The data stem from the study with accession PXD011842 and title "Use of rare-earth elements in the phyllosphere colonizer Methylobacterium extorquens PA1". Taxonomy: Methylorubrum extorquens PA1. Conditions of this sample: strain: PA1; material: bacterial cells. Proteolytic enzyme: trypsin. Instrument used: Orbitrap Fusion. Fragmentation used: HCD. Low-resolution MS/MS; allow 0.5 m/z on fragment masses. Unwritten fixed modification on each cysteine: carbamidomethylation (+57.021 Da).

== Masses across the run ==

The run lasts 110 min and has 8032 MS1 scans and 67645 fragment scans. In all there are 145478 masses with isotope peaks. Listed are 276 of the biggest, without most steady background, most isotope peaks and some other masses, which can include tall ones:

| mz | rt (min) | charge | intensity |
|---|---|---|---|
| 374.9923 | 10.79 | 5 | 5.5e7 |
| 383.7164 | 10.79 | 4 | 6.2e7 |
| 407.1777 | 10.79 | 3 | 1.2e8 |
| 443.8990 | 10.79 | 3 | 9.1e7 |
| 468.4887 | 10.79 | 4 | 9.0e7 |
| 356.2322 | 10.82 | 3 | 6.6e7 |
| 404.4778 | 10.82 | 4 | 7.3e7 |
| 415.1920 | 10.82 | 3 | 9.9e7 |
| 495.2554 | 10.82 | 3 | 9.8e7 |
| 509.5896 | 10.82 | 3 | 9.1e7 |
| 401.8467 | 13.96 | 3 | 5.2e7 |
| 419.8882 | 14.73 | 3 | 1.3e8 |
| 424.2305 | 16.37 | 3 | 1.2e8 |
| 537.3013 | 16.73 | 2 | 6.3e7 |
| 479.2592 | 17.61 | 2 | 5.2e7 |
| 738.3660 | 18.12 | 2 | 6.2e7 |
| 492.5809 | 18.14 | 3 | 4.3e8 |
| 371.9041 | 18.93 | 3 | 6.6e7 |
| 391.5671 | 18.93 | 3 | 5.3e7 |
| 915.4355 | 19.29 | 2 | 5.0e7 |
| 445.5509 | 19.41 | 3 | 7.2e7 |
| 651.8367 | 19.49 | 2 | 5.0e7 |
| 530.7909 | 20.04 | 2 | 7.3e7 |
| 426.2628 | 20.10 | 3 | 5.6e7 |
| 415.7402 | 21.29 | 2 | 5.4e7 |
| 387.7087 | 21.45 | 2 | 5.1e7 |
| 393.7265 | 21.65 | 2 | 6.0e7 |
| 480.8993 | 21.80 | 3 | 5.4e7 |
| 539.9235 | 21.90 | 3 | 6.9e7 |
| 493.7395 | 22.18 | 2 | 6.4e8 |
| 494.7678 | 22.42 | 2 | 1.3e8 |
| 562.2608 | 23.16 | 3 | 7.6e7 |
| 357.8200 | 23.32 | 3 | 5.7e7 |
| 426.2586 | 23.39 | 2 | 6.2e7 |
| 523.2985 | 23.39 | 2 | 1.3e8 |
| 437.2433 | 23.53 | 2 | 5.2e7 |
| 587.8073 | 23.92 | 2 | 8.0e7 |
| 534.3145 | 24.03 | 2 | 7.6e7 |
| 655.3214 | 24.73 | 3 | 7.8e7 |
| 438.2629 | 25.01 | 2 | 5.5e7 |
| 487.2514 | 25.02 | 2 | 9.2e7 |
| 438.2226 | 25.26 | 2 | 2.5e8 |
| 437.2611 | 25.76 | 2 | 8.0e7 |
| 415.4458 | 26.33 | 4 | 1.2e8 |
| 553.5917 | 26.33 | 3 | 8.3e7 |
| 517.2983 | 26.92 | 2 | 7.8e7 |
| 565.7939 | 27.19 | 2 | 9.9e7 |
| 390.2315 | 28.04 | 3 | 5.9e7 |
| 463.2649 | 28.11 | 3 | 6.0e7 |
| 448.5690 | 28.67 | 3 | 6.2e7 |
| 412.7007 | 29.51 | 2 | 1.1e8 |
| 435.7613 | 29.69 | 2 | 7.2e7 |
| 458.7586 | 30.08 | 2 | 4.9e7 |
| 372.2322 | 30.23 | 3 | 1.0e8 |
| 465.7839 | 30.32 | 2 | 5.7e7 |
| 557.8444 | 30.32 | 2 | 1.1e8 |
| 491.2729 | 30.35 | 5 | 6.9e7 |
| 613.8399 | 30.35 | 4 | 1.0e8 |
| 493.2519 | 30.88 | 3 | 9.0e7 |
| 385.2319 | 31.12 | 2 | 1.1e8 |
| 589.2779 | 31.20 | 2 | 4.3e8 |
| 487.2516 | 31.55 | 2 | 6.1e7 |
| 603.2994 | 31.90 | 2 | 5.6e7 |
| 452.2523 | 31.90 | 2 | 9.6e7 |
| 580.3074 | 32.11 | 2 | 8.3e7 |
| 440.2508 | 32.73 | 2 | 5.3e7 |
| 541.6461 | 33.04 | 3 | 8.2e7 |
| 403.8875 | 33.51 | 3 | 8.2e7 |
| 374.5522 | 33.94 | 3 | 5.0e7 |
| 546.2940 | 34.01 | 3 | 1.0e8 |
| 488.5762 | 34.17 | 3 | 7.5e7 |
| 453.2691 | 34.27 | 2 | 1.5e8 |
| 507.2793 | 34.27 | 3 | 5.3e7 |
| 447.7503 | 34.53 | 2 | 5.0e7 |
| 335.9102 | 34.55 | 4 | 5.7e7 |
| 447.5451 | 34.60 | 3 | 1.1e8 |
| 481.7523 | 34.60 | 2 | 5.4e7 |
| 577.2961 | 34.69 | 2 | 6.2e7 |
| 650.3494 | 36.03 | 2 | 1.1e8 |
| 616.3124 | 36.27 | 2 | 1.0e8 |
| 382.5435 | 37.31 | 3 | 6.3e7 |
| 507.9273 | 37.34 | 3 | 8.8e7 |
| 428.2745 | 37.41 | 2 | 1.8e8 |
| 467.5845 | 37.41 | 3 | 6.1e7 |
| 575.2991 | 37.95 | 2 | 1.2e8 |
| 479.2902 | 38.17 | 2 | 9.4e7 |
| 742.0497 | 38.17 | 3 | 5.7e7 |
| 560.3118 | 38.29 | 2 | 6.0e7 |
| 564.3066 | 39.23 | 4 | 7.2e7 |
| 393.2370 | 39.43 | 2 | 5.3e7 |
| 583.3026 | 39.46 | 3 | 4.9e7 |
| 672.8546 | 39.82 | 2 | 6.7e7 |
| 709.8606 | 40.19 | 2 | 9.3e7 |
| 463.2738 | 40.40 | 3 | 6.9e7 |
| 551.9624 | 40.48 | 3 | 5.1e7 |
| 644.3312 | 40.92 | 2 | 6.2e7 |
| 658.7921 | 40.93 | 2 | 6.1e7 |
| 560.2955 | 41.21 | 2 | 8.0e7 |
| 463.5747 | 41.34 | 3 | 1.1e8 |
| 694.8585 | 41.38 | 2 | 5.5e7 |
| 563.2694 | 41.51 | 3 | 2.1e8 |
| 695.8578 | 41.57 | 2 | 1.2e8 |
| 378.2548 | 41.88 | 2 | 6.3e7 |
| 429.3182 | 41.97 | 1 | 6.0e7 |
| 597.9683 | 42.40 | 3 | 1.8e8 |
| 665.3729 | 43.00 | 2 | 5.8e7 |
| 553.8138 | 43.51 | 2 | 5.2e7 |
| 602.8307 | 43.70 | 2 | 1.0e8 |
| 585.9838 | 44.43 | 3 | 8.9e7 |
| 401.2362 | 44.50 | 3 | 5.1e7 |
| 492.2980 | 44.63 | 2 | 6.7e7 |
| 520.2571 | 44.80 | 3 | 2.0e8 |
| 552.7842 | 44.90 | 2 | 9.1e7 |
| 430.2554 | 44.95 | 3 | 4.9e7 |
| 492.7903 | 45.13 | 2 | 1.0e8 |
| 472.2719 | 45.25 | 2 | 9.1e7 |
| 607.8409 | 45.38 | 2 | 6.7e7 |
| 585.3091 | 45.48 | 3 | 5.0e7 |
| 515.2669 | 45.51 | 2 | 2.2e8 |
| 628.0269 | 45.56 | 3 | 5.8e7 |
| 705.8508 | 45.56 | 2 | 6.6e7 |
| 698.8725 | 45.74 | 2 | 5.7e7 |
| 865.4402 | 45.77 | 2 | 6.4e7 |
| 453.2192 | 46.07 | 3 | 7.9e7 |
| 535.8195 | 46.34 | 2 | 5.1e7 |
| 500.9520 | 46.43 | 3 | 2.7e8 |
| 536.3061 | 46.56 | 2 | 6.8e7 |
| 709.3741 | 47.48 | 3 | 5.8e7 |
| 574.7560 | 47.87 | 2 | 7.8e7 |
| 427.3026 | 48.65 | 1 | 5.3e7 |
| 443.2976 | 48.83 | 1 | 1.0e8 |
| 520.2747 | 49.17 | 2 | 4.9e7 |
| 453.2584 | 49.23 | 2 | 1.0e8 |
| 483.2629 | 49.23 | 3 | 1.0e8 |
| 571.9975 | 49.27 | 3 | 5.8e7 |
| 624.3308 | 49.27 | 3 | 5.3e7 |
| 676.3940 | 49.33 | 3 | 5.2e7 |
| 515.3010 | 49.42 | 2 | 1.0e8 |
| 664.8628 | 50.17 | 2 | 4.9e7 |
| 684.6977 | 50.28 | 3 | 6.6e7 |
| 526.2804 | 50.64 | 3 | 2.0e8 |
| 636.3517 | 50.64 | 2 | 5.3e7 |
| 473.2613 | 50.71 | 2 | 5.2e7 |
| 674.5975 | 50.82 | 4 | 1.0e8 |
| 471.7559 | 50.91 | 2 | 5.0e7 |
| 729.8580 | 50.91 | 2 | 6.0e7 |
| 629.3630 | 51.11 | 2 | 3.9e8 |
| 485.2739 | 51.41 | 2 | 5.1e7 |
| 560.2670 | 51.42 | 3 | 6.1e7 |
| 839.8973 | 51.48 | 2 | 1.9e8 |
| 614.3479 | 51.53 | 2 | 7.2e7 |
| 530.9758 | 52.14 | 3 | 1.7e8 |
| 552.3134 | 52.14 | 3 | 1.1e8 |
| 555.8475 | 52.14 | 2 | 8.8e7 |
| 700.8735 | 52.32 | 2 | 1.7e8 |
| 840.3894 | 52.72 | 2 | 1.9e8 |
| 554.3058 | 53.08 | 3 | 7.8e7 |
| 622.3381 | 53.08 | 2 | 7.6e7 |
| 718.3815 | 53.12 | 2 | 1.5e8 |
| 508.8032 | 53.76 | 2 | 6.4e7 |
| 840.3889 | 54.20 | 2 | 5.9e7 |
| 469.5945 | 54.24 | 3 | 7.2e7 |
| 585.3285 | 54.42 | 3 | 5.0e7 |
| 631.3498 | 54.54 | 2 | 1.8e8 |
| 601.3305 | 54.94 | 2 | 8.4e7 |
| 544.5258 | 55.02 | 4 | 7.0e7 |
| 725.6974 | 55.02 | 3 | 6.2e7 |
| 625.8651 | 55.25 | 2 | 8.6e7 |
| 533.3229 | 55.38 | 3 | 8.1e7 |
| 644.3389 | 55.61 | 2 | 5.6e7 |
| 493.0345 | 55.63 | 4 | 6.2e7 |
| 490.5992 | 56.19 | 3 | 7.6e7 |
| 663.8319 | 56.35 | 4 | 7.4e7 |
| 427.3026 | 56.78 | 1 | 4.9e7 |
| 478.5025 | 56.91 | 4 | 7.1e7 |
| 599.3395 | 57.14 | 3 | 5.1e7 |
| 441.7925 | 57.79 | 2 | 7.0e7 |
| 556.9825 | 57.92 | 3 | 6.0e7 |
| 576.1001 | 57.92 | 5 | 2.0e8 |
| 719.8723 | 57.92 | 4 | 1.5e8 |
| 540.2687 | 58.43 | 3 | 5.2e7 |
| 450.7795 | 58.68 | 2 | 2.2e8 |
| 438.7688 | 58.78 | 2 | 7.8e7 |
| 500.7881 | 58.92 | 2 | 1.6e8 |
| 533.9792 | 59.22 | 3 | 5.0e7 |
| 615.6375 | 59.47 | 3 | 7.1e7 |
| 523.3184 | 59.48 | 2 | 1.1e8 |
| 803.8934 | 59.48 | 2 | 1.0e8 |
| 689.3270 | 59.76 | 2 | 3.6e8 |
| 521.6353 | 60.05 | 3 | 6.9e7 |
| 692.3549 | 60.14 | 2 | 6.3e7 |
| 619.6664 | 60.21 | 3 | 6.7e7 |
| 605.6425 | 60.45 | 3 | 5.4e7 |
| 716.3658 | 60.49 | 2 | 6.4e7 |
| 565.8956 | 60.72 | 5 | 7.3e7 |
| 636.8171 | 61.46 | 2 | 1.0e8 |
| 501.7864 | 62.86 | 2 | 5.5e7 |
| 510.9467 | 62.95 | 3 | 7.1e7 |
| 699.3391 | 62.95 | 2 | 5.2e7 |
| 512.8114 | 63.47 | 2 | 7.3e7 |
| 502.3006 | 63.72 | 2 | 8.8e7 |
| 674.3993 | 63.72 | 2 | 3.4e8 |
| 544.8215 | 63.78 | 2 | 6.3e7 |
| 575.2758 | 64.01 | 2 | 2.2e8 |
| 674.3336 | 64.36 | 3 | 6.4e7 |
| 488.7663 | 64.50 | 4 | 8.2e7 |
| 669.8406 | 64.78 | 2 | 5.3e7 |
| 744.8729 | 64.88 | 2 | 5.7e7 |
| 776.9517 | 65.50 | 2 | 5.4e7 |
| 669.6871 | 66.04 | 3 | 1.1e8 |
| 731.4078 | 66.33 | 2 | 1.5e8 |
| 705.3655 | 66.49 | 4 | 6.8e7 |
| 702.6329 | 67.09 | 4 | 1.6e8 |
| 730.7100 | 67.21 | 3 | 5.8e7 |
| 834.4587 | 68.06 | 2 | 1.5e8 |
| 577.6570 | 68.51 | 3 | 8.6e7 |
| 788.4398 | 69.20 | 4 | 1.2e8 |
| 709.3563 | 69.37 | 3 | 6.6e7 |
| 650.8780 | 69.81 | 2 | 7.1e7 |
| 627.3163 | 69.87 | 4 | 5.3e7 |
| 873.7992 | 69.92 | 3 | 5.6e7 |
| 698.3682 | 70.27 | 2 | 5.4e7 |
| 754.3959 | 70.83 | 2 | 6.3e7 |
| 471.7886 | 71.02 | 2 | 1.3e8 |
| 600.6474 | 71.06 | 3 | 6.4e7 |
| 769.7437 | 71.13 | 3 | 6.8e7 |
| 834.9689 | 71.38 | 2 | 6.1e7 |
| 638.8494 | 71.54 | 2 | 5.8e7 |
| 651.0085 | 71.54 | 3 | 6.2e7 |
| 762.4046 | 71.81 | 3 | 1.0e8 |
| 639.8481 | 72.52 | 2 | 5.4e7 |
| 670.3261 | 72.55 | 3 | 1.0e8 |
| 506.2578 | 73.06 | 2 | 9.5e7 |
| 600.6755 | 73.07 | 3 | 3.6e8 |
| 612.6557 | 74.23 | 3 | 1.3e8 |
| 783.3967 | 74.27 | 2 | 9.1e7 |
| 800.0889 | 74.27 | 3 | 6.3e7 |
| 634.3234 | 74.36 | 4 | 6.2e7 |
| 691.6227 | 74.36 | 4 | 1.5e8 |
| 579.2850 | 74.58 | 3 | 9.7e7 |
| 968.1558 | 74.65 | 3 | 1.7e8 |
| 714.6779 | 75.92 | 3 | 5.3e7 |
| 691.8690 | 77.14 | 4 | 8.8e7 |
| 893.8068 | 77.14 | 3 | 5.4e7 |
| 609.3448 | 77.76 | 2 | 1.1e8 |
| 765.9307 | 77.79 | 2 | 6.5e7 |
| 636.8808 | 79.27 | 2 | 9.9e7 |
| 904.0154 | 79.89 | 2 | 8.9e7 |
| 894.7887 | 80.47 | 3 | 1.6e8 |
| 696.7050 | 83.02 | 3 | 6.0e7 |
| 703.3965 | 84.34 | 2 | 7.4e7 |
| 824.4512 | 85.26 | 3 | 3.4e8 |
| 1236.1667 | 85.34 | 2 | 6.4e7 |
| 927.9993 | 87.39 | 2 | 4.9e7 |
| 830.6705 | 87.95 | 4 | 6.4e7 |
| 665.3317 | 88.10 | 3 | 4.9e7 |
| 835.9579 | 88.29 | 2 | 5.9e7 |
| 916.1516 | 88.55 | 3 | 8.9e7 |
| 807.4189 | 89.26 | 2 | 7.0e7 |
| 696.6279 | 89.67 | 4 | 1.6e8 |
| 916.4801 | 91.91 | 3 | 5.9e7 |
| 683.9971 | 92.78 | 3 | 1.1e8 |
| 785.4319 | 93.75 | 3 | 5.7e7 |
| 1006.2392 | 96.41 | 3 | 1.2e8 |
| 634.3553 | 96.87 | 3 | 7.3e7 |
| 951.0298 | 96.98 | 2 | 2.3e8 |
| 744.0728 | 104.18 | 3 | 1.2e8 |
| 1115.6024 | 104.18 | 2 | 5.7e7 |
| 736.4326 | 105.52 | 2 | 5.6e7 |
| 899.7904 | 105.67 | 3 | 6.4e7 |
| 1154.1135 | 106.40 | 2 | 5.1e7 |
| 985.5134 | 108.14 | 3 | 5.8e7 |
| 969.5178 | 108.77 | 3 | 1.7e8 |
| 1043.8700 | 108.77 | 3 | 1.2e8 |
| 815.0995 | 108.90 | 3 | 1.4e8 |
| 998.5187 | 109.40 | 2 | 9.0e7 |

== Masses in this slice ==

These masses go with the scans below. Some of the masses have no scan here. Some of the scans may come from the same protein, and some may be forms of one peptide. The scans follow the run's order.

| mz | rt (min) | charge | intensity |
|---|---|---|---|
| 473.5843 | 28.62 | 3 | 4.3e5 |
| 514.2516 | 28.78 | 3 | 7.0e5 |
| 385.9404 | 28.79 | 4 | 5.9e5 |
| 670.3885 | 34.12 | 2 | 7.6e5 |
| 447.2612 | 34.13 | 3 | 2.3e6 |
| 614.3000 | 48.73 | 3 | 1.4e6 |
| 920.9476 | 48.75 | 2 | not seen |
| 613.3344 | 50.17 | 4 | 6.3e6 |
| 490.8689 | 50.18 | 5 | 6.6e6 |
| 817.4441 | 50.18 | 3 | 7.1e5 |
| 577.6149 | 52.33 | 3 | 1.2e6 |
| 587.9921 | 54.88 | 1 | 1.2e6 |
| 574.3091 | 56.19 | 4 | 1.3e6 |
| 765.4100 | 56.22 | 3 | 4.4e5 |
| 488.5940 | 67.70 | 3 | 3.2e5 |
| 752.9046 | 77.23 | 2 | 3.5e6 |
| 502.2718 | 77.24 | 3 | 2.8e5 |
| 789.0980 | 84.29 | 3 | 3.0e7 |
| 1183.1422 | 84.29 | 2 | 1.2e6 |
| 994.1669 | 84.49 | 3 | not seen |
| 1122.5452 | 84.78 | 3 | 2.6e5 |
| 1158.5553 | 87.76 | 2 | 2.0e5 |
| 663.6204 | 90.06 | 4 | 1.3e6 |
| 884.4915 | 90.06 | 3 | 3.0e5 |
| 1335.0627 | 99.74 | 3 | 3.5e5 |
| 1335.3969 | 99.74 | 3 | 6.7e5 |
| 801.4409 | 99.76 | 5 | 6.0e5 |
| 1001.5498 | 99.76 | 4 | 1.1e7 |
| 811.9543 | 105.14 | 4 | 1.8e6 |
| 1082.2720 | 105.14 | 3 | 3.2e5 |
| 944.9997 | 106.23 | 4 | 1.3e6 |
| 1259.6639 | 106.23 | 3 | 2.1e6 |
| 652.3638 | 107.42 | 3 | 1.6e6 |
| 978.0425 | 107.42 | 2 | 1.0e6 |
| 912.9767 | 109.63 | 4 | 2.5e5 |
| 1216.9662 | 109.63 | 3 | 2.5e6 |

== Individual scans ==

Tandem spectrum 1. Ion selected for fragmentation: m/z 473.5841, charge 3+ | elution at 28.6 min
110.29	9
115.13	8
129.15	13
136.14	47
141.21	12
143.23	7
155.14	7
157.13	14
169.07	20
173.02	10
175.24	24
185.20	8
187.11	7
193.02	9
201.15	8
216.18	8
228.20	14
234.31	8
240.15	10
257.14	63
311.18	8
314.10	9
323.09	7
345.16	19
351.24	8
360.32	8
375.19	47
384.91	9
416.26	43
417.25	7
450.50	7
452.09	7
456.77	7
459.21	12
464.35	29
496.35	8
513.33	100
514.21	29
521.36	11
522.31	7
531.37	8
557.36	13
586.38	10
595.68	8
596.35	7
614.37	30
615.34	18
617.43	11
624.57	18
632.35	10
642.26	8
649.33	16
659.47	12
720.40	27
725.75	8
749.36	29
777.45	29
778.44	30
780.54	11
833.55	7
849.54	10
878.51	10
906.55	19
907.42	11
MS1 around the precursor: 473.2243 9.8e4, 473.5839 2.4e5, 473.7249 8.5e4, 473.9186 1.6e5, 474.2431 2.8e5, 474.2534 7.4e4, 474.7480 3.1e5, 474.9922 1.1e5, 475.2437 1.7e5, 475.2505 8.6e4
Annotation: 175.24: y1 +R; 345.16: y3 +AV; 416.26: y4 +A; 513.33: y5 +P; 642.26: y6 +E; 201.15: b2 +SL; 557.36: b5 +REA; 614.37: b6 +G; 777.45: b7 +Y; 906.55: b8 +E; 157.13: y1-H2O; 496.35: y5-NH3; 596.35: b6-H2O; 257.14: y5++ or y2-NH3; 136.14: imm Y; 417.25: y4 isotope; 514.21: y5 isotope; 907.42: b8 isotope
Ranking:
* SLREAGYEPAAVR [99%]

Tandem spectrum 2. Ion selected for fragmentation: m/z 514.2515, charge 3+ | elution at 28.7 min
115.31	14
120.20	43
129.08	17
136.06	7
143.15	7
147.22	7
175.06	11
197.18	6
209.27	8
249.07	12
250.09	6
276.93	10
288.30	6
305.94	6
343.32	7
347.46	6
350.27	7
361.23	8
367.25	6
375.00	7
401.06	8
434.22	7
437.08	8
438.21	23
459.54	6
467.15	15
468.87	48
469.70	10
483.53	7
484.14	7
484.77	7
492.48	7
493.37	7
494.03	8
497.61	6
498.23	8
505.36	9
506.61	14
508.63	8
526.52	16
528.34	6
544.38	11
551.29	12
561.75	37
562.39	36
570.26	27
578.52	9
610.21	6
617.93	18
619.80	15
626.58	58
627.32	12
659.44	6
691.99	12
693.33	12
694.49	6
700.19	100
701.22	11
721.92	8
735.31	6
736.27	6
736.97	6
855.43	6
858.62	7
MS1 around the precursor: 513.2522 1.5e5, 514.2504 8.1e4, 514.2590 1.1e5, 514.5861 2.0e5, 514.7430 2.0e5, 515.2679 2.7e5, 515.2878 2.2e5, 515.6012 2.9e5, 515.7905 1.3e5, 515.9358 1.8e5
Annotation: 175.06: y1 +R; 361.23: y2 +W; 498.23: y3 +H; 468.87: y7++; 526.52: y8++ +D; 561.75: y9++ +A; 626.58: y10++ +E; 700.19: y11++ +F; 467.15: y11+++; 735.31: y12++ +A; 143.15: b2 +AA; 508.63: prec-H2O+++; 120.20: imm F
Ranking:
* AAFEADGRQPHWR [98%]

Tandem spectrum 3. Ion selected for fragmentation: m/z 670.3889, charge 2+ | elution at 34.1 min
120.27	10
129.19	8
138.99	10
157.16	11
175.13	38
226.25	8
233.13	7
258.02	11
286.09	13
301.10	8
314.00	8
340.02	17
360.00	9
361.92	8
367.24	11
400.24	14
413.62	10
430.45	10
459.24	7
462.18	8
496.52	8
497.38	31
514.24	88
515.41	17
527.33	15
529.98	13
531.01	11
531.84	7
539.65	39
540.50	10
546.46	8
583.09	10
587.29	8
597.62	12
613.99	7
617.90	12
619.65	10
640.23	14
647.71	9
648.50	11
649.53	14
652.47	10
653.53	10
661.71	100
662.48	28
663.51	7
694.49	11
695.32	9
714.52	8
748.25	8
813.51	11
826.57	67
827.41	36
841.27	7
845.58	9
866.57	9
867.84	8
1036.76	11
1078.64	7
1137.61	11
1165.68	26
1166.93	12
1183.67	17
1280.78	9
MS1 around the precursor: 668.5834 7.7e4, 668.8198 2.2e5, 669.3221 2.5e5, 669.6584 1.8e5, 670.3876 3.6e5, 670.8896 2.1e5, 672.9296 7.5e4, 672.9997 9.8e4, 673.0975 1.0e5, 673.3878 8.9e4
Annotation: 175.13: y1 +R; 514.24: y4 +PLE; 714.52: y6 +AE; 813.51: y7 +V; 1183.67: y11; 527.33: b5; 826.57: b8 +VAE; 462.18: b9++ +P; 1036.76: b10 +L; 1165.68: b11 +E; 157.16: y1-H2O; 286.09: y2-H2O; 497.38: y4-NH3; 129.19: a1; 400.24: a4 or y3-NH3; 661.71: prec-H2O++; 515.41: y4 isotope; 827.41: b8 isotope
Ranking:
* RVATVVAEPLER [99%]

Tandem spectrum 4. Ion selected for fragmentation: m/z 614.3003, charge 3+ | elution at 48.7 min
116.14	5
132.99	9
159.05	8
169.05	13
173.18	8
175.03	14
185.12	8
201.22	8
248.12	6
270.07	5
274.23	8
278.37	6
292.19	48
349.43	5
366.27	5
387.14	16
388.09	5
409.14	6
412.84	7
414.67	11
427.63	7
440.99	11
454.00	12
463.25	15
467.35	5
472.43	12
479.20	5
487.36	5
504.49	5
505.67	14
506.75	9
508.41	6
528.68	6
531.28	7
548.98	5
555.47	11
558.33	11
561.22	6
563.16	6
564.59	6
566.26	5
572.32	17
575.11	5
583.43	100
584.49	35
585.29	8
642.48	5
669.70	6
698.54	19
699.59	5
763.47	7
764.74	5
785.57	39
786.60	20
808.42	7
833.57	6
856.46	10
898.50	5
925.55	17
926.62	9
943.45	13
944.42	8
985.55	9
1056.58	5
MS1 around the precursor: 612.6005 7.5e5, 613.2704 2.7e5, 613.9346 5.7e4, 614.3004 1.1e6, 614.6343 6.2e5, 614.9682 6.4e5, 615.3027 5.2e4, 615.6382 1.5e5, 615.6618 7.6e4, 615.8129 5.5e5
Annotation: 175.03: y1 +R; 387.14: y3 +LV; 583.43: y5 +PV; 292.19: y5++; 698.54: y6 +D; 785.57: y7 +S; 898.50: y8 +L; 985.55: y9 +S; 856.46: b8; 943.45: b9 +S; 472.43: b9++; 572.32: b11++ +LS; 440.99: y8-H2O++; 169.05: b2-H2O; 463.25: b9-H2O++; 159.05: a2; 388.09: y3 isotope; 584.49: y5 isotope; 699.59: y6 isotope; 786.60: y7 isotope; 944.42: b9 isotope
Ranking:
* GESHVDCASLSDPVLVR [99%]

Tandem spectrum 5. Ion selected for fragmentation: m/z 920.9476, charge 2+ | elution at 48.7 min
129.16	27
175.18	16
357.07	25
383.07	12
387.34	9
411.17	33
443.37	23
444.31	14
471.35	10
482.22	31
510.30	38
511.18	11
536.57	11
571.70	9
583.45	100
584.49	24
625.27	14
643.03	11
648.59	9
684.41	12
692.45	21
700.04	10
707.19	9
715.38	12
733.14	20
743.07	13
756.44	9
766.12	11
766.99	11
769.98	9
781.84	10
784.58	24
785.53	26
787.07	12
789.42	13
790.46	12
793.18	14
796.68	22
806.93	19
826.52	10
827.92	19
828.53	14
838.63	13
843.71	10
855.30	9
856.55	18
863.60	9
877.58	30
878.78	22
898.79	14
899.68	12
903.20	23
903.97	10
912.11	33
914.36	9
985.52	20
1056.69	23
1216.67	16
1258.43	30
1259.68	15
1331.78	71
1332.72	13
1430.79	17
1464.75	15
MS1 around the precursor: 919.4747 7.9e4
The same neutral mass as scan 4, at another charge and at about the same time. Recurring here: that scan's b8, y1, y3, y5, y7, y8 and y9.
Annotation: 175.18: y1 +R; 387.34: y3 +LV; 583.45: y5 +PV; 785.53: y7 +SD; 898.79: y8 +L; 985.52: y9 +S; 1056.69: y10 +A; 1216.67: y11 +C; 1331.78: y12 +D; 1430.79: y13 +V; 827.92: y15++ +SH; 411.17: b4; 510.30: b5 +V; 625.27: b6 +D; 856.55: b8 +CA; 1258.43: b12; 482.22: a5; 784.58: y14++ or b15++; 912.11: prec-H2O++; 511.18: b5 isotope; 584.49: y5 isotope; 1332.72: y12 isotope
Ranking:
* GESHVDCASLSDPVLVR [99%]

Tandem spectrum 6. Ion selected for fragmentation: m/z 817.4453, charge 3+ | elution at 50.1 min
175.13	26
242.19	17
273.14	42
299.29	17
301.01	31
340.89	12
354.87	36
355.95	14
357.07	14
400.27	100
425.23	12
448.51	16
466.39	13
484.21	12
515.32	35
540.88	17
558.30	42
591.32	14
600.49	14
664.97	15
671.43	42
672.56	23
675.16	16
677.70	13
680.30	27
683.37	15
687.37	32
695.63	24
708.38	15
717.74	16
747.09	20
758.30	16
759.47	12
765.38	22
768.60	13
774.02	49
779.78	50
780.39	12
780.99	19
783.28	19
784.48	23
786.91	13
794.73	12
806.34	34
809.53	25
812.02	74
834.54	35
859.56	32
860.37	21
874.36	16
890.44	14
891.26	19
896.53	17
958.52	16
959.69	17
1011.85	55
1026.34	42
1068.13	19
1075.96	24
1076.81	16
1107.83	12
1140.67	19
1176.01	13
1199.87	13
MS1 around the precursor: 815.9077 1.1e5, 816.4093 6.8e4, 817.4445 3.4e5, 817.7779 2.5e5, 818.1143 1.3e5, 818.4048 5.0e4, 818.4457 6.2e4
Annotation: 175.13: y1 +R; 400.27: y3 +PK; 515.32: y4 +D; 687.37: y6 +GD; 758.30: y7 +A; 859.56: y8 +T; 958.52: y9 +V; 600.49: y11++ +LQ; 890.44: y16++; 1011.85: y18++ +EL; 1075.96: y19++ +Q; 717.74: y19+++; 779.78: y20+++ +W; 301.01: b2 +NW; 558.30: b4 +QE; 671.43: b5 +L; 784.48: b6 +I; 683.37: b11++; 747.09: b12++ +Q; 1026.34: b18++; 959.69: b17-H2O++; 273.14: a2; 672.56: b5 isotope; 860.37: y8 isotope
Ranking:
* NWQELIKPNKLQVTAGDDPKR [99%]

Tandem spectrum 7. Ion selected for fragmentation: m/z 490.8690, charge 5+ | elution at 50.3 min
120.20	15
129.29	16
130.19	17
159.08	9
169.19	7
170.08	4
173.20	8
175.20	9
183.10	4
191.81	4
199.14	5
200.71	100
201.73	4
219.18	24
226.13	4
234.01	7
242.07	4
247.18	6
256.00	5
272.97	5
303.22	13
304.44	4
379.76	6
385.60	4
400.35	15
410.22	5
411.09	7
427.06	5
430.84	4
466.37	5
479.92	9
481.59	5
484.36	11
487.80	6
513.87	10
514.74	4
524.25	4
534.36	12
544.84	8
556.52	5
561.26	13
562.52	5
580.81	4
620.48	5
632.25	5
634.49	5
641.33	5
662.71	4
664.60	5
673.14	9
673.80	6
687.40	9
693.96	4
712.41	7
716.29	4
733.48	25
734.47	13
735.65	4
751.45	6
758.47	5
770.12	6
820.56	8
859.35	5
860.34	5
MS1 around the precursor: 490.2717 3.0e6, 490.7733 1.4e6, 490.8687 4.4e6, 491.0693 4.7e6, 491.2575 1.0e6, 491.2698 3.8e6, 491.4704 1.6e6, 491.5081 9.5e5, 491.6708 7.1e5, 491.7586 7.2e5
Same neutral mass as scan 6, in a different charge state and at about the same time. The peaks in common include that scan's y1, y3, y6, y7 and y8.
Annotation: 175.20: y1 +R; 303.22: y2 +K; 400.35: y3 +P; 200.71: y3++; 687.40: y6 +GDD; 758.47: y7 +A; 859.35: y8 +T; 479.92: y9++ +V; 664.60: y12++ +KLQ; 770.12: y14++ +PN; 513.87: y14+++; 159.08: imm W
Ranking:
* NWQELIKPNKLQVTAGDDPKR [99%]

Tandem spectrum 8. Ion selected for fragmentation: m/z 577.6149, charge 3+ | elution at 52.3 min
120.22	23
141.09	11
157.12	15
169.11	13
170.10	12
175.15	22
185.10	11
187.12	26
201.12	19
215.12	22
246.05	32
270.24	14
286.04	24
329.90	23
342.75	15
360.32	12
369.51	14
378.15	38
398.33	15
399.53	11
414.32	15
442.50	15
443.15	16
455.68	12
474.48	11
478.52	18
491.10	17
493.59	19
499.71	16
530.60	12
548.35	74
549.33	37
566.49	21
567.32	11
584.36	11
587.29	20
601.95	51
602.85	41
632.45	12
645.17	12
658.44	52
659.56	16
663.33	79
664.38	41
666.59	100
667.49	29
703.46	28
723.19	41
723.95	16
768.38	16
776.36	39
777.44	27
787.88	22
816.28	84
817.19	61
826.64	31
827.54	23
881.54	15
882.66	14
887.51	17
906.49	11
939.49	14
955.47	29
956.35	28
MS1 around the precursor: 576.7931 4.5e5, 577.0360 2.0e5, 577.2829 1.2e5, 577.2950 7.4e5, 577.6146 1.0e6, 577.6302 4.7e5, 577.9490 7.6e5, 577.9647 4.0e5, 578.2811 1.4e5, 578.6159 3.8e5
Annotation: 175.15: y1 +R; 246.05: y2 +A; 360.32: y3 +N; 491.10: y4 +M; 548.35: y5 +G; 663.33: y6 +D; 776.36: y7 +L; 169.11: b2 +AP; 658.44: b6; 329.90: b6++; 826.64: b8 +PA; 955.47: b9 +E; 478.52: b9++; 157.12: y1-H2O; 141.09: a2; 378.15: b7++ or b4-H2O; 120.22: imm F; 659.56: b6 isotope; 664.38: y6 isotope
Ranking:
* APARFDPAELDGMNAR [99%]

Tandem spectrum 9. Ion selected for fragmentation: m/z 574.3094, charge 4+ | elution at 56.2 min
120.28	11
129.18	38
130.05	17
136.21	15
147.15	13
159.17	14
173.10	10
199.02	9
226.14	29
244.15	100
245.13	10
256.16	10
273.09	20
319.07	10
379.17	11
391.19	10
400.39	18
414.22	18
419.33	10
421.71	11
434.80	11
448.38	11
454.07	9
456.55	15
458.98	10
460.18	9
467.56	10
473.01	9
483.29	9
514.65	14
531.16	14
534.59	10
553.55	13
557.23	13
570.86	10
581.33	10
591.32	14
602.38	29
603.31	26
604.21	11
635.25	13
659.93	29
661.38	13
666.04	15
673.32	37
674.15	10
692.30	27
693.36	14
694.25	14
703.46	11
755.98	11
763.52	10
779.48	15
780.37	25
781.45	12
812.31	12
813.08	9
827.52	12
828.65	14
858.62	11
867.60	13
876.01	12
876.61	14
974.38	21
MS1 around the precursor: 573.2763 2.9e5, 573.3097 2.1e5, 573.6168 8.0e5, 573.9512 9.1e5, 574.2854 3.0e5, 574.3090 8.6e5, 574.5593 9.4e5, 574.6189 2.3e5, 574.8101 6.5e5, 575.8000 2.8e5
Against scan 7, the neutral mass is about 156.10 Da lighter. Shifted by that mass: that scan's y2 to 147.15 (y1 here), y3 to 244.15 (y2 here), y6 to 531.16 (y5 here), y7 to 602.38 (y6 here), y8 to 703.46 (y7 here).
Annotation: 147.15: y1 +K; 244.15: y2 +P; 531.16: y5 +GDD; 602.38: y6 +A; 703.46: y7 +T; 755.98: y14++; 129.18: y1-H2O; 226.14: y2-H2O; 273.09: a2; 159.17: imm W
Ranking:
* NWQELIKPNKLQVTAGDDPK [90%]

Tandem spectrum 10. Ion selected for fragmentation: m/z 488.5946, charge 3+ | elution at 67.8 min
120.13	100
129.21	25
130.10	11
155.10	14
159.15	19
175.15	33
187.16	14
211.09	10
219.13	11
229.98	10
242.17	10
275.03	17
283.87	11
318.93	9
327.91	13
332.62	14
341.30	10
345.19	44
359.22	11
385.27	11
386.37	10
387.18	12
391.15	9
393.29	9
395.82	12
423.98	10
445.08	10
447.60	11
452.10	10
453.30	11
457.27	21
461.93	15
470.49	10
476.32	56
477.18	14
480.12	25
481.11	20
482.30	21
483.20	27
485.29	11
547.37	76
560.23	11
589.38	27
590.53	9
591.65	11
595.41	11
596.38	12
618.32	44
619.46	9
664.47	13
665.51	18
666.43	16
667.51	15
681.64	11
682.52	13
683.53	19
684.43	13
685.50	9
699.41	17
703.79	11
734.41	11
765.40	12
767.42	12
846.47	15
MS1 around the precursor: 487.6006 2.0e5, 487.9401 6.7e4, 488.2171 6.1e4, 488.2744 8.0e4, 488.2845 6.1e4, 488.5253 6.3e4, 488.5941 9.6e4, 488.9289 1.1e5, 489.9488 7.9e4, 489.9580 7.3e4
Annotation: 175.15: y1 +R; 345.19: y3 +IG; 476.32: y4 +M; 547.37: y5 +A; 618.32: y6 +A; 765.40: y7 +F; 699.41: b7; 846.47: b8 +F; 423.98: b8++; 560.23: b11++ +AAM; 120.13: imm F; 477.18: y4 isotope; 619.46: y6 isotope
Ranking:
* ELKDAAAFAAMIGR [99%]

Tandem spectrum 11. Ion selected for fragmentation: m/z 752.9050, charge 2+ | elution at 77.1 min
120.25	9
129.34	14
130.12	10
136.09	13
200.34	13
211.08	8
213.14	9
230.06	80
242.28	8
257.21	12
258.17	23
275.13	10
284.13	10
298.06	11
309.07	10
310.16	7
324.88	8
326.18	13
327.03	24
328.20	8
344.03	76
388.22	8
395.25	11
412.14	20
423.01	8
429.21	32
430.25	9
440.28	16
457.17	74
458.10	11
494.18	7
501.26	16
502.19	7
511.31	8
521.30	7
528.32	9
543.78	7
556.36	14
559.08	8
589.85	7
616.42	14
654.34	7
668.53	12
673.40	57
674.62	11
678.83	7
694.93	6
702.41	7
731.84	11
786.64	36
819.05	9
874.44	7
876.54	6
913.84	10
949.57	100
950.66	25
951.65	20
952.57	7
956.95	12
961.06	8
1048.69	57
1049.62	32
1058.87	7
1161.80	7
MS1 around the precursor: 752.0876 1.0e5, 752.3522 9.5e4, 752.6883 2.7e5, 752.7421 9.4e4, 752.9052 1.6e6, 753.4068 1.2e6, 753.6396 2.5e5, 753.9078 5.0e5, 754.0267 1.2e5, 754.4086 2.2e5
Annotation: 275.13: y2 +QK; 388.22: y3 +I; 501.26: y4 +L; 616.42: y5 +D; 673.40: y6 +G; 786.64: y7 +I; 949.57: y8 +Y; 1048.69: y9 +V; 1161.80: y10 +I; 230.06: b2 +ND; 344.03: b3 +N; 457.17: b4 +I; 556.36: b5 +V; 257.21: y2-H2O; 258.17: y2-NH3; 213.14: b2-NH3; 326.18: b3-H2O; 327.03: b3-NH3; 440.28: b4-NH3; 702.41: b6-NH3; 429.21: a4; 528.32: a5; 136.09: imm Y; 458.10: b4 isotope; 502.19: y4 isotope; 950.66: y8 isotope; 1049.62: y9 isotope
Ranking:
* NDNIVYIGDLIQK [99%]

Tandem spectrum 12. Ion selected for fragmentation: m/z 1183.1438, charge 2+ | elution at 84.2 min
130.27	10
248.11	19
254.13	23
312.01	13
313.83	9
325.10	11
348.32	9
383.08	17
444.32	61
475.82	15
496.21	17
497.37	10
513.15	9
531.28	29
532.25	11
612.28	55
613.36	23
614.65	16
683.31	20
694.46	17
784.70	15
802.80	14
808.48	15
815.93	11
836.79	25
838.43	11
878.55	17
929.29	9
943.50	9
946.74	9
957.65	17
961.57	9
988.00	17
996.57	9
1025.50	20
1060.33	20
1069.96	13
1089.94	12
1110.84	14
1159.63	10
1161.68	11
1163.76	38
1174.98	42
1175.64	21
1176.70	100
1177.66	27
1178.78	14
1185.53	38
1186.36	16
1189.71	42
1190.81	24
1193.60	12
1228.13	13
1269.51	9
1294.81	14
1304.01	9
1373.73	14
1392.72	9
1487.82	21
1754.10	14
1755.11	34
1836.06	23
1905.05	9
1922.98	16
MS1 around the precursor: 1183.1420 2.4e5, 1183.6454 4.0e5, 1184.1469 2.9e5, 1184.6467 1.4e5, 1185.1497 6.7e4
Annotation: 248.11: y2 +TK; 444.32: y4 +PV; 531.28: y5 +S; 694.46: y6 +Y; 878.55: y8 +AL; 1189.71: y11 +PVD; 1754.10: y17; 612.28: b5; 683.31: b6 +A; 1176.70: b11; 1487.82: b14 +PVD; 961.57: b18++; 254.13: b2-NH3; 1159.63: b11-NH3; 1905.05: b18-NH3; 1174.98: prec-NH3++; 532.25: y5 isotope; 613.36: b5 isotope; 1177.66: b11 isotope; 1190.81: y11 isotope
Ranking:
* NRPEDAPIGLIPVDALYSPVTK [90%]

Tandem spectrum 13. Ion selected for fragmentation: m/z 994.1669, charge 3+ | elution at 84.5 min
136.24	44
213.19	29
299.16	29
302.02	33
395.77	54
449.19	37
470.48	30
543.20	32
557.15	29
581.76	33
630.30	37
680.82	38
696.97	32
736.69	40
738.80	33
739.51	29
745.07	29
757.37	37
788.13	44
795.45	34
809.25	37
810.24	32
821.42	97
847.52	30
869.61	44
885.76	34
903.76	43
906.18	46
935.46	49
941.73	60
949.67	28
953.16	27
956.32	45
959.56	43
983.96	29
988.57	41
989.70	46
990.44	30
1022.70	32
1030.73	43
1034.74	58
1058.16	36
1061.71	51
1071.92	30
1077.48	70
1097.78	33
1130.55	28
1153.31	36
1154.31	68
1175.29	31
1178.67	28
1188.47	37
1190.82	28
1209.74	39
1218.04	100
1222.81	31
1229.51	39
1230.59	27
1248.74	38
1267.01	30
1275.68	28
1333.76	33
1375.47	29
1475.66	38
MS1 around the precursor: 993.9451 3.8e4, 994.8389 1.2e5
Annotation: 821.42: y7; 949.67: y8 +K; 1077.48: y9 +Q; 1190.82: y10 +I; 1475.66: y13 +GDL; 738.80: y13++; 1154.31: y20++; 1218.04: y21++ +K; 903.76: y23+++ +CL; 941.73: y24+++ +N; 788.13: b7; 1130.55: b10 +DNI; 1229.51: b11 +V; 696.97: b12++ +Y; 1188.47: b21++; 1375.47: b12-NH3; 1071.92: b19-H2O++ or b19-NH3++; 136.24: imm Y; 1230.59: b11 isotope
Ranking:
* SANCLKNDNIVYIGDLIQKSEGEMLR [99%]

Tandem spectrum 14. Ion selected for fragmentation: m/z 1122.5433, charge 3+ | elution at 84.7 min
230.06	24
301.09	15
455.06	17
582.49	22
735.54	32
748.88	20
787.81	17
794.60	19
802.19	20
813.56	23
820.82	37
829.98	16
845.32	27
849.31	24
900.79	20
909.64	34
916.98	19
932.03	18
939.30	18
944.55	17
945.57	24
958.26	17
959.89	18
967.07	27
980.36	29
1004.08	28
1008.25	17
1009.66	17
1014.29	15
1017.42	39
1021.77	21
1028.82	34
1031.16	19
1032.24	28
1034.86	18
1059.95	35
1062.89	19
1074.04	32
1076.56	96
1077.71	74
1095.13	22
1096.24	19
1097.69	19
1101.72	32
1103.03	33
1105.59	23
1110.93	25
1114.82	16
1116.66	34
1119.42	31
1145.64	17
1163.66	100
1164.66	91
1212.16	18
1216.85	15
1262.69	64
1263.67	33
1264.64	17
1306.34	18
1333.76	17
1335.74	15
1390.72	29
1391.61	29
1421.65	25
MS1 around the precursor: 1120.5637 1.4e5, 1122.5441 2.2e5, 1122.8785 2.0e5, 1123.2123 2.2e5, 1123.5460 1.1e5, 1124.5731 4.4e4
Annotation: 735.54: y7; 1076.56: y10 +PED; 1163.66: y11 +S; 582.49: y11++; 1262.69: y12 +V; 1333.76: y13 +A; 1390.72: y14 +G; 230.06: b2 +[Carbamyl]-EG; 944.55: b8; 939.30: b26+++; 794.60: y16-H2O++; 1008.25: b18-H2O++; 1017.42: b18++ or b28+++; 1145.64: b21++ or y11-H2O; 1116.66: prec-H2O+++; 1077.71: y10 isotope; 1164.66: y11 isotope; 1263.67: y12 isotope; 1391.61: y14 isotope
Ranking:
* [Carbamyl]-EGQDLDKDKLTMTLETNGAVSPEDALAYAAR [35%]

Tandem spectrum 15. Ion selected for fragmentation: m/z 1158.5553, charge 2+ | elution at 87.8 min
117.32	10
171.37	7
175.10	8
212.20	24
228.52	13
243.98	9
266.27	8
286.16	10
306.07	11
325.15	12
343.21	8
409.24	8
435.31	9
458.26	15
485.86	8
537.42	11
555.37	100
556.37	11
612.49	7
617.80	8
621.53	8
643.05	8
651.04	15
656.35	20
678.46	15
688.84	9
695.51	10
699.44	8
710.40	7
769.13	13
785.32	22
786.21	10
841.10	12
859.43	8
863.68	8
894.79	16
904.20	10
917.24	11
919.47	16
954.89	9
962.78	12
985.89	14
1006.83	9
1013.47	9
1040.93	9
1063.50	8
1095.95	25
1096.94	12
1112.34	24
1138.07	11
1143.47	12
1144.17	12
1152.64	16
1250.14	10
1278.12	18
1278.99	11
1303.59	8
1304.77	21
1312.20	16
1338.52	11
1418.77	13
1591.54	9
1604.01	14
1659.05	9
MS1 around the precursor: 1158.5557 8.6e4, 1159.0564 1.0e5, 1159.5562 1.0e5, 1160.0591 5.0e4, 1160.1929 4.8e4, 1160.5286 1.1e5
Annotation: 175.10: y1 +R; 555.37: y5; 656.35: y6 +T; 785.32: y7 +E; 1013.47: y9 +DI; 1304.77: y12 +SGF; 1604.01: y15 +GEL; 171.37: b2 +GL; 286.16: b3 +D; 1303.59: b14; 1418.77: b15 +D; 343.21: y3-H2O; 537.42: y5-H2O; 695.51: b8-H2O; 458.26: y4 or a5; 556.37: y5 isotope; 786.21: y7 isotope
Ranking:
* GLDEAGGIGELSGFDIETPPADR [99%]

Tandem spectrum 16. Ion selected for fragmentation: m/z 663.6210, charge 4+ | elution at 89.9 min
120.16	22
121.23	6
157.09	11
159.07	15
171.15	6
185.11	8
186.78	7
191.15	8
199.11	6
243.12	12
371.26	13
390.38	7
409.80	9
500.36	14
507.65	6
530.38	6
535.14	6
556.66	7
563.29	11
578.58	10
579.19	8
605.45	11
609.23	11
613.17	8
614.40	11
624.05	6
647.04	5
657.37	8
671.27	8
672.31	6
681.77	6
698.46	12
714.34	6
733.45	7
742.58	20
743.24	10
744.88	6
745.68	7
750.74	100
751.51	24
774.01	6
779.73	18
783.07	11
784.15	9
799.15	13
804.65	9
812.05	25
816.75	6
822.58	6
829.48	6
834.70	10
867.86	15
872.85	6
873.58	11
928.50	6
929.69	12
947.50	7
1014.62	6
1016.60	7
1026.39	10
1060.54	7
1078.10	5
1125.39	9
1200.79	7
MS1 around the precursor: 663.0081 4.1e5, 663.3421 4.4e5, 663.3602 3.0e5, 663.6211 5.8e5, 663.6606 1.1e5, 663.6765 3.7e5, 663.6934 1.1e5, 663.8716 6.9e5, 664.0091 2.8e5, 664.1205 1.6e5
Annotation: 804.65: y7; 742.58: y14++; 799.15: y15++ +I; 1026.39: y19++; 1125.39: y21++ +PT; 750.74: y21+++; 779.73: y22+++ +S; 812.05: y23+++ +P; 500.36: b5; 613.17: b12++; 157.09: y1-H2O; 191.15: a2; 867.86: b17++ or y16++; 120.16: imm F
Ranking:
* FAPSPTGFLHIGNARPALLNALFAR [98%]

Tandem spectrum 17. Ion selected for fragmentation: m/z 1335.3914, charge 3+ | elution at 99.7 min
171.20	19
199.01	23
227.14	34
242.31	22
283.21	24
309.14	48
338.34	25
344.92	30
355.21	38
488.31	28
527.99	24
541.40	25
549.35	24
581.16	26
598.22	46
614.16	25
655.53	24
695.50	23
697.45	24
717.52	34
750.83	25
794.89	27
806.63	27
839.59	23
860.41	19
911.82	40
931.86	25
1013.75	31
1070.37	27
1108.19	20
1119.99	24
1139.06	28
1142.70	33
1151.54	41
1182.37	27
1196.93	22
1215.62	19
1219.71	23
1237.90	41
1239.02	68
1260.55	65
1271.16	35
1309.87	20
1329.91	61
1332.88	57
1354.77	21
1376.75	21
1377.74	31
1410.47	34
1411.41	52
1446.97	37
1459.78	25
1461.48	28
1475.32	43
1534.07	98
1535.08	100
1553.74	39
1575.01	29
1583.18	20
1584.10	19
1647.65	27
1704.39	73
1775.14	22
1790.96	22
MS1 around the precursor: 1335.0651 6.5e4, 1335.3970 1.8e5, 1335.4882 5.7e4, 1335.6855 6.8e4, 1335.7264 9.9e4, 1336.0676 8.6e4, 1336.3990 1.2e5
Annotation: 541.40: y5; 1013.75: y9; 1309.87: y12 +APQ; 655.53: y12++; 1790.96: y17; 1151.54: y21++; 1215.62: y22++ +E; 1410.47: y25++ +NFE; 1534.07: y27++ +FV; 1583.18: y28++ +V; 1647.65: y29++ +Q; 1704.39: y30++ +L; 227.14: b2 +II; 355.21: b3 +Q; 598.22: b5 +DQ; 839.59: b7 +LQ; 242.31: y2-H2O; 338.34: b3-NH3; 581.16: b5-NH3; 199.01: a2
Ranking:
* IIQDQLQVFVNFEEPRKEEAAPLAPQLPFN[Deamidated]PALLK [30%]
* IIQDQLQVFVNFEEPR[Deamidated]KEEAAPLAPQLPFNPALLK [25%]
* IIQDQLQVFVNFEEPRKEEAAPLAPQ[Deamidated]LPFNPALLK [20%]
Same sequence; the site is what is uncertain.

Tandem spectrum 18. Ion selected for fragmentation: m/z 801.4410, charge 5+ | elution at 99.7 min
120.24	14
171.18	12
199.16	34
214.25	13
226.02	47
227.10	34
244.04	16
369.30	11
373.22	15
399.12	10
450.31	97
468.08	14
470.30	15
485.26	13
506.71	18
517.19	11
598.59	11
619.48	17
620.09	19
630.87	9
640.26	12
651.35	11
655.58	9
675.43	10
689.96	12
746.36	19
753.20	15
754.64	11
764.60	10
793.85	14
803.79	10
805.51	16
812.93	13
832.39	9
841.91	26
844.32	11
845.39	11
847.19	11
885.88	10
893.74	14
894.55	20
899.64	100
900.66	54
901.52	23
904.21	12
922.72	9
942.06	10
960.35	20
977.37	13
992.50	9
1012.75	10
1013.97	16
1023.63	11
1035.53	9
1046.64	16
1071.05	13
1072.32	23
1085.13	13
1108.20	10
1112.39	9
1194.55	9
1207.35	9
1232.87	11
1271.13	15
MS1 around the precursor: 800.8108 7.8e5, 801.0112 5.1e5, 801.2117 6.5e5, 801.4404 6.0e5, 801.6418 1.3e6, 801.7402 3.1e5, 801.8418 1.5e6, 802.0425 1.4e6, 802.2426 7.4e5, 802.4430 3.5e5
Annotation: 373.22: y3 +LLK; 655.58: y6 +NPA; 899.64: y8 +PF; 450.31: y8++; 1012.75: y9 +L; 619.48: y11++ +PQ; 960.35: y18++; 470.30: b4; 199.16: a2; 120.24: imm F; 900.66: y8 isotope
Ranking:
* IIQDQLQVFVNFEEPRKEEAAPLAPQLPFNPALLK [90%]

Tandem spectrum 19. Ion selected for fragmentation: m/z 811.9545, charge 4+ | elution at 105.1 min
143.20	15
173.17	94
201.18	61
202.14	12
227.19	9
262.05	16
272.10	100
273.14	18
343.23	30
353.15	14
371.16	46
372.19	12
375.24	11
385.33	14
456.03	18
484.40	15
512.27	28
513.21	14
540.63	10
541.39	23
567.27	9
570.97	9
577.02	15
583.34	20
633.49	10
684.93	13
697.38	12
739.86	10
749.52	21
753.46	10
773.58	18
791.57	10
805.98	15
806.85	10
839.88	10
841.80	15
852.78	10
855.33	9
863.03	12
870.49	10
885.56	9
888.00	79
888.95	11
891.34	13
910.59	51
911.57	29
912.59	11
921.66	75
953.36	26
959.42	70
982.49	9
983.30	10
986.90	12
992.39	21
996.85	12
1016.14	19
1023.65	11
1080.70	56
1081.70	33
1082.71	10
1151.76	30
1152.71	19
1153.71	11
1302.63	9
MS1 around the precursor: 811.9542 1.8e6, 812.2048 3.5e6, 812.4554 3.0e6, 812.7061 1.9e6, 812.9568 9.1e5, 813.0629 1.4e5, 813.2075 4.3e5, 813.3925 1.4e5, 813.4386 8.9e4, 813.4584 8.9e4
Annotation: 262.05: y2 +SR; 375.24: y3 +L; 512.27: y4 +H; 583.34: y5 +A; 910.59: y8 +VDL; 456.03: y8++; 1023.65: y9 +L; 1080.70: y10 +G; 1151.76: y11 +A; 697.38: y13++ +EL; 855.33: y16++ +SLD; 1302.63: y25++; 921.66: y27+++ +TG; 201.18: b2 +SL; 272.10: b3 +A; 371.16: b4 +V; 484.40: b5 +L; 353.15: b4-H2O; 567.27: b6-H2O; 173.17: a2; 343.23: a4; 372.19: b4 isotope; 911.57: y8 isotope; 1081.70: y10 isotope; 1152.71: y11 isotope
Ranking:
* SLAVLTGSAEAVRPIASLDELAGLVDLAHLSR [99%]

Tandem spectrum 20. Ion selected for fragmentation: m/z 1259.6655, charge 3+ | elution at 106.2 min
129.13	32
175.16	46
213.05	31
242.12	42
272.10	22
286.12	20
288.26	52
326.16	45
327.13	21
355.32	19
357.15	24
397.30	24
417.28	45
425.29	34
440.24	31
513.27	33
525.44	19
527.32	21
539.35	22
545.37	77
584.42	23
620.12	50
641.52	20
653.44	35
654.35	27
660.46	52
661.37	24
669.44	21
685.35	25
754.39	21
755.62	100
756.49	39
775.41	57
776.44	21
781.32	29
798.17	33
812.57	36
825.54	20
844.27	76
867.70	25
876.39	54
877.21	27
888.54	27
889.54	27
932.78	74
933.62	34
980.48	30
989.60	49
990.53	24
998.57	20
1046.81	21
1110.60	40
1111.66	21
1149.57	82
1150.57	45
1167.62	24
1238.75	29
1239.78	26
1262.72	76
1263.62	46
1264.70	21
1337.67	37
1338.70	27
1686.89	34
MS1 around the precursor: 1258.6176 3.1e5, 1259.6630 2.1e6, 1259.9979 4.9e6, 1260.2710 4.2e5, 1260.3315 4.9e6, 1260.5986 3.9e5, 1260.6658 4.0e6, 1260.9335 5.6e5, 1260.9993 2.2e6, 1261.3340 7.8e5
Annotation: 175.16: y1 +R; 288.26: y2 +I; 417.28: y3 +E; 545.37: y5 +GA; 660.46: y6 +D; 775.41: y7 +D; 888.54: y8 +L; 989.60: y9 +T; 1149.57: y10 +C; 1262.72: y11 +I; 1686.89: y15; 653.44: b7; 754.39: b8 +T; 825.54: b9 +A; 1110.60: b12 +GDI; 1167.62: b13 +G; 584.42: b13++; 1238.75: b14 +A; 620.12: b14++; 1337.67: b15 +V; 669.44: b15++; 755.62: b17++ +GD; 876.39: b19++ +IQ; 932.78: b20++ +I; 527.32: y5-H2O; 661.37: y6 isotope; 776.44: y7 isotope; 990.53: y9 isotope; 1111.66: b12 isotope; 1150.57: y10 isotope; 1239.78: b14 isotope; 1263.62: y11 isotope; 1338.70: b15 isotope
Ranking:
* KTGPGLVTAGDIGAVGDIQILNPDLVICTLDDGAEIR [99%]

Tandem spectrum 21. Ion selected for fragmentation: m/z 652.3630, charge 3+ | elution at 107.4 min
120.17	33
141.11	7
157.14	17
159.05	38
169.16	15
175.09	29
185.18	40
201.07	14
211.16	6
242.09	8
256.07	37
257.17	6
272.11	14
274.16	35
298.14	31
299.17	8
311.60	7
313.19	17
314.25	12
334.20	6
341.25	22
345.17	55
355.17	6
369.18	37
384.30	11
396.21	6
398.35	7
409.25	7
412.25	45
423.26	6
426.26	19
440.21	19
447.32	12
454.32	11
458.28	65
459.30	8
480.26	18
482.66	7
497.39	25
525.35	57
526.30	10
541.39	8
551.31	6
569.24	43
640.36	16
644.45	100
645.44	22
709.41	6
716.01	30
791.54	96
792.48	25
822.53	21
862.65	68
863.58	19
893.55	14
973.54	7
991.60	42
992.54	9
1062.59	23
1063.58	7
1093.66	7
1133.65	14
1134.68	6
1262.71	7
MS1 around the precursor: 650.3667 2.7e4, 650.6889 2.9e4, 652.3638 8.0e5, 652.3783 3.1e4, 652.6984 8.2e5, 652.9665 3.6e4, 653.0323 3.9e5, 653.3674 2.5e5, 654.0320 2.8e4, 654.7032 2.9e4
Annotation: 175.09: y1 +R; 274.16: y2 +V; 345.17: y3 +A; 458.28: y4 +L; 644.45: y5 +W; 791.54: y6 +F; 396.21: y6++; 862.65: y7 +A; 991.60: y8 +E; 1062.59: y9 +A; 1133.65: y10 +A; 1262.71: y11 +E; 716.01: y13++ +PA; 185.18: b2 +LA; 256.07: b3 +A; 369.18: b4 +L; 426.26: b5 +G; 525.35: b6 +V; 822.53: b9 +PAE; 893.55: b10 +A; 447.32: b10++; 482.66: b11++ +A; 1093.66: b12 +E; 440.21: y4-H2O; 973.54: y8-H2O; 341.25: a4; 398.35: a5; 497.39: a6; 157.14: a2 or y1-H2O; 120.17: imm F; 159.05: imm W; 459.30: y4 isotope; 526.30: b6 isotope; 645.44: y5 isotope; 792.48: y6 isotope; 863.58: y7 isotope; 992.54: y8 isotope; 1063.58: y9 isotope; 1134.68: y10 isotope
Ranking:
* LAALGVPAEAAEAFWLAVR [99%]

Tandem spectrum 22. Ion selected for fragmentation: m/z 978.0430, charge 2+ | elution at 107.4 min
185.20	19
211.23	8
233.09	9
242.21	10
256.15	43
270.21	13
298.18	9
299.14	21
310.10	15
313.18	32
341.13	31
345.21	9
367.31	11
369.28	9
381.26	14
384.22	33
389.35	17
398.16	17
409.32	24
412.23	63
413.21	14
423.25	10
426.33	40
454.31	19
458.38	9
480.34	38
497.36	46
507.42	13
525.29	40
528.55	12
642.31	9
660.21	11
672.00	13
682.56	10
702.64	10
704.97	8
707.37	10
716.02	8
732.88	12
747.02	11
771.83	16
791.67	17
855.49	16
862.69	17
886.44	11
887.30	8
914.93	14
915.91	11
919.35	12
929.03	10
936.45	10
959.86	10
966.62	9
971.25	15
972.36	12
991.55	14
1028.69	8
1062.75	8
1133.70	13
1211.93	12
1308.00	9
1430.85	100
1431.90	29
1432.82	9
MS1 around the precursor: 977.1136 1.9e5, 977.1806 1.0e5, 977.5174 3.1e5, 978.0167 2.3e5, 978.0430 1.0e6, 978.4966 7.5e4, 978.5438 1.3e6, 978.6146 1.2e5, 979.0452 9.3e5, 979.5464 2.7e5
The same neutral mass as scan 21, at another charge and at about the same time. Shared peaks include scan 21's y3, y4, y6, y7, y8, y9, y10 and y13++.
Annotation: 345.21: y3 +AVR; 458.38: y4 +L; 791.67: y6 +FW; 862.69: y7 +A; 991.55: y8 +E; 1062.75: y9 +A; 1133.70: y10 +A; 1430.85: y13 +PAE; 716.02: y13++; 185.20: b2 +LA; 256.15: b3 +A; 369.28: b4 +L; 426.33: b5 +G; 525.29: b6 +V; 507.42: b6-H2O; 497.36: a6; 1431.90: y13 isotope
Ranking:
* LAALGVPAEAAEAFWLAVR [99%]

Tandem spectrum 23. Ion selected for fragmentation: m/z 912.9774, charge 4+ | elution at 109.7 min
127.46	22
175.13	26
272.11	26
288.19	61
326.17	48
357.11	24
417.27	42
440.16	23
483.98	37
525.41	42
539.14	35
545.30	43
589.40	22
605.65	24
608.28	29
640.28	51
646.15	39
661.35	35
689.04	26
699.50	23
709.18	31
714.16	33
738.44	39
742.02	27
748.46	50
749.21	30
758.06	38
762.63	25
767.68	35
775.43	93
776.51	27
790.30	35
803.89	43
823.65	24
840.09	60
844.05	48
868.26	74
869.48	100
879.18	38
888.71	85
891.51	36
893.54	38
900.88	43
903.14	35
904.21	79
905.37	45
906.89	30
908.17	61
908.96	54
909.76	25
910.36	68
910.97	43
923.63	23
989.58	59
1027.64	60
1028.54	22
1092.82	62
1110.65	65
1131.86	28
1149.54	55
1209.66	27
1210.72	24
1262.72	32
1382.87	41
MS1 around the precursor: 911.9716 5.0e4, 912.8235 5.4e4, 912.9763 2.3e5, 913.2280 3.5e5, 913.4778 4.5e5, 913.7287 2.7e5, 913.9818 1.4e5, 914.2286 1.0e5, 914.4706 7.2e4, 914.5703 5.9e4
Compared with scan 20, this peptide measures about 128.09 Da lighter. Recurring here: scan 20's y1, y2, y3, y5, y7, y9, y10 and y11. Moved by the same mass, divided by the ion's charge: that scan's b7 to 525.41 (b6 here), b14 to 1110.65 (b13 here), b15 to 1209.66 (b14 here), b15++ to 605.65 (b14++ here).
Annotation: 175.13: y1 +R; 288.19: y2 +I; 417.27: y3 +E; 545.30: y5 +GA; 775.43: y7 +DD; 989.58: y9 +TL; 1149.54: y10 +C; 1262.72: y11 +I; 844.05: y15++; 525.41: b6; 869.48: b10; 1110.65: b13 +IGA; 1209.66: b14 +V; 605.65: b14++; 776.51: y7 isotope; 1210.72: b14 isotope
Ranking:
* TGPGLVTAGDIGAVGDIQILNPDLVICTLDDGAEIR [90%]

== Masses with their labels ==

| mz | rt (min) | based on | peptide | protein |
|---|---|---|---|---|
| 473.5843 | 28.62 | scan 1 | SLREAGYEPAAVR | gltX2 |
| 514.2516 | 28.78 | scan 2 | AAFEADGRQPHWR | gltX2 |
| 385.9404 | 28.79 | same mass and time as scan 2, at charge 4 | AAFEADGRQPHWR | gltX2 |
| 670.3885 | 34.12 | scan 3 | RVATVVAEPLER | rpoA |
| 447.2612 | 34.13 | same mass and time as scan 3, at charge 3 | RVATVVAEPLER | rpoA |
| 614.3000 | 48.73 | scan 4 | GESHVDCASLSDPVLVR | gltX2 |
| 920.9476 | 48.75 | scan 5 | GESHVDCASLSDPVLVR | gltX2 |
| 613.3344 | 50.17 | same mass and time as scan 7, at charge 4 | NWQELIKPNKLQVTAGDDPKR | rpoA |
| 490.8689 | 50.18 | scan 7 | NWQELIKPNKLQVTAGDDPKR | rpoA |
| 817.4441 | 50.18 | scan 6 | NWQELIKPNKLQVTAGDDPKR | rpoA |
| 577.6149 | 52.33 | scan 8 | APARFDPAELDGMNAR | gltX2 |
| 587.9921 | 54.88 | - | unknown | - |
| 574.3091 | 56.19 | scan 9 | NWQELIKPNKLQVTAGDDPK | rpoA |
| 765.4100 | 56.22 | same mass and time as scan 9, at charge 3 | NWQELIKPNKLQVTAGDDPK | rpoA |
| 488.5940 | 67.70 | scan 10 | ELKDAAAFAAMIGR | Metallophosphoesterase (A0AAX3WBZ2) |
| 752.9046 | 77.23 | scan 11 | NDNIVYIGDLIQK | rpoA |
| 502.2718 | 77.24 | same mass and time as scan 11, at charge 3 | NDNIVYIGDLIQK | rpoA |
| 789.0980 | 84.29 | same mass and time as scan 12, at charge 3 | NRPEDAPIGLIPVDALYSPVTK | rpoA |
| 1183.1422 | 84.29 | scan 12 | NRPEDAPIGLIPVDALYSPVTK | rpoA |
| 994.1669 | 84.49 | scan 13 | SANCLKNDNIVYIGDLIQKSEGEMLR | rpoA |
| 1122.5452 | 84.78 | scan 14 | [Carbamyl]-EGQDLDKDKLTMTLETNGAVSPEDALAYAAR (only a guess) | a variant or close relative of rpoA, if the peptide is right |
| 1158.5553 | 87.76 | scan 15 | GLDEAGGIGELSGFDIETPPADR | Metallophosphoesterase (A0AAX3WBZ2) |
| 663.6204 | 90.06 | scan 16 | FAPSPTGFLHIGNARPALLNALFAR | gltX2 |
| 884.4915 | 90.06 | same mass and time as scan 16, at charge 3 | FAPSPTGFLHIGNARPALLNALFAR | gltX2 |
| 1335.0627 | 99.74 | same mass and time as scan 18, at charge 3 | IIQDQLQVFVNFEEPRKEEAAPLAPQLPFNPALLK | rpoA |
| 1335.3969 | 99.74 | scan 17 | IIQDQLQVFVNFEEPRKEEAAPLAPQLPFN[Deamidated]PALLK (only a guess) | rpoA, if the peptide is right |
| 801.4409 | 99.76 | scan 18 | IIQDQLQVFVNFEEPRKEEAAPLAPQLPFNPALLK | rpoA |
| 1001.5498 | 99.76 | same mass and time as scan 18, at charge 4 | IIQDQLQVFVNFEEPRKEEAAPLAPQLPFNPALLK | rpoA |
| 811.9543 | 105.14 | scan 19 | SLAVLTGSAEAVRPIASLDELAGLVDLAHLSR | gltX2 |
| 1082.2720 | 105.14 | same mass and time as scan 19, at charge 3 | SLAVLTGSAEAVRPIASLDELAGLVDLAHLSR | gltX2 |
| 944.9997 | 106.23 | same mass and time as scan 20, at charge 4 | KTGPGLVTAGDIGAVGDIQILNPDLVICTLDDGAEIR | rpoA |
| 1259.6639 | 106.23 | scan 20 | KTGPGLVTAGDIGAVGDIQILNPDLVICTLDDGAEIR | rpoA |
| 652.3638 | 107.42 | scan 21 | LAALGVPAEAAEAFWLAVR | gltX2 |
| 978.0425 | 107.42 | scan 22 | LAALGVPAEAAEAFWLAVR | gltX2 |
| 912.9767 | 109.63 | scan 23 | TGPGLVTAGDIGAVGDIQILNPDLVICTLDDGAEIR | rpoA |
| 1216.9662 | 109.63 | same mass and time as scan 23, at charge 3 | TGPGLVTAGDIGAVGDIQILNPDLVICTLDDGAEIR | rpoA |

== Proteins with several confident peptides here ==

- Scans 1, 2, 4, 5, 8, 16, 19, 21 and 22: 7 peptides of Glutamate--tRNA ligase 2 (gltX2, A9W982, Methylorubrum extorquens). These scans cover residues 9-33, 135-147, 163-179, 254-314 and 328-346 of its 449 residues.
- Scans 3, 6, 7, 9, 11, 12, 13, 18, 20 and 23: 9 peptides of DNA-directed RNA polymerase subunit alpha (rpoA, B7L0S5, Methylorubrum extorquens). These scans cover residues 6-37, 108-144, 161-182, 223-257 and 268-293 of its 339 residues. Scans 14 and 17 may belong here too.
- Scans 10 and 15: 2 peptides of Metallophosphoesterase (KEC54_16550, A0AAX3WBZ2, Methylorubrum extorquens). These scans cover residues 200-213 and 281-303 of its 315 residues.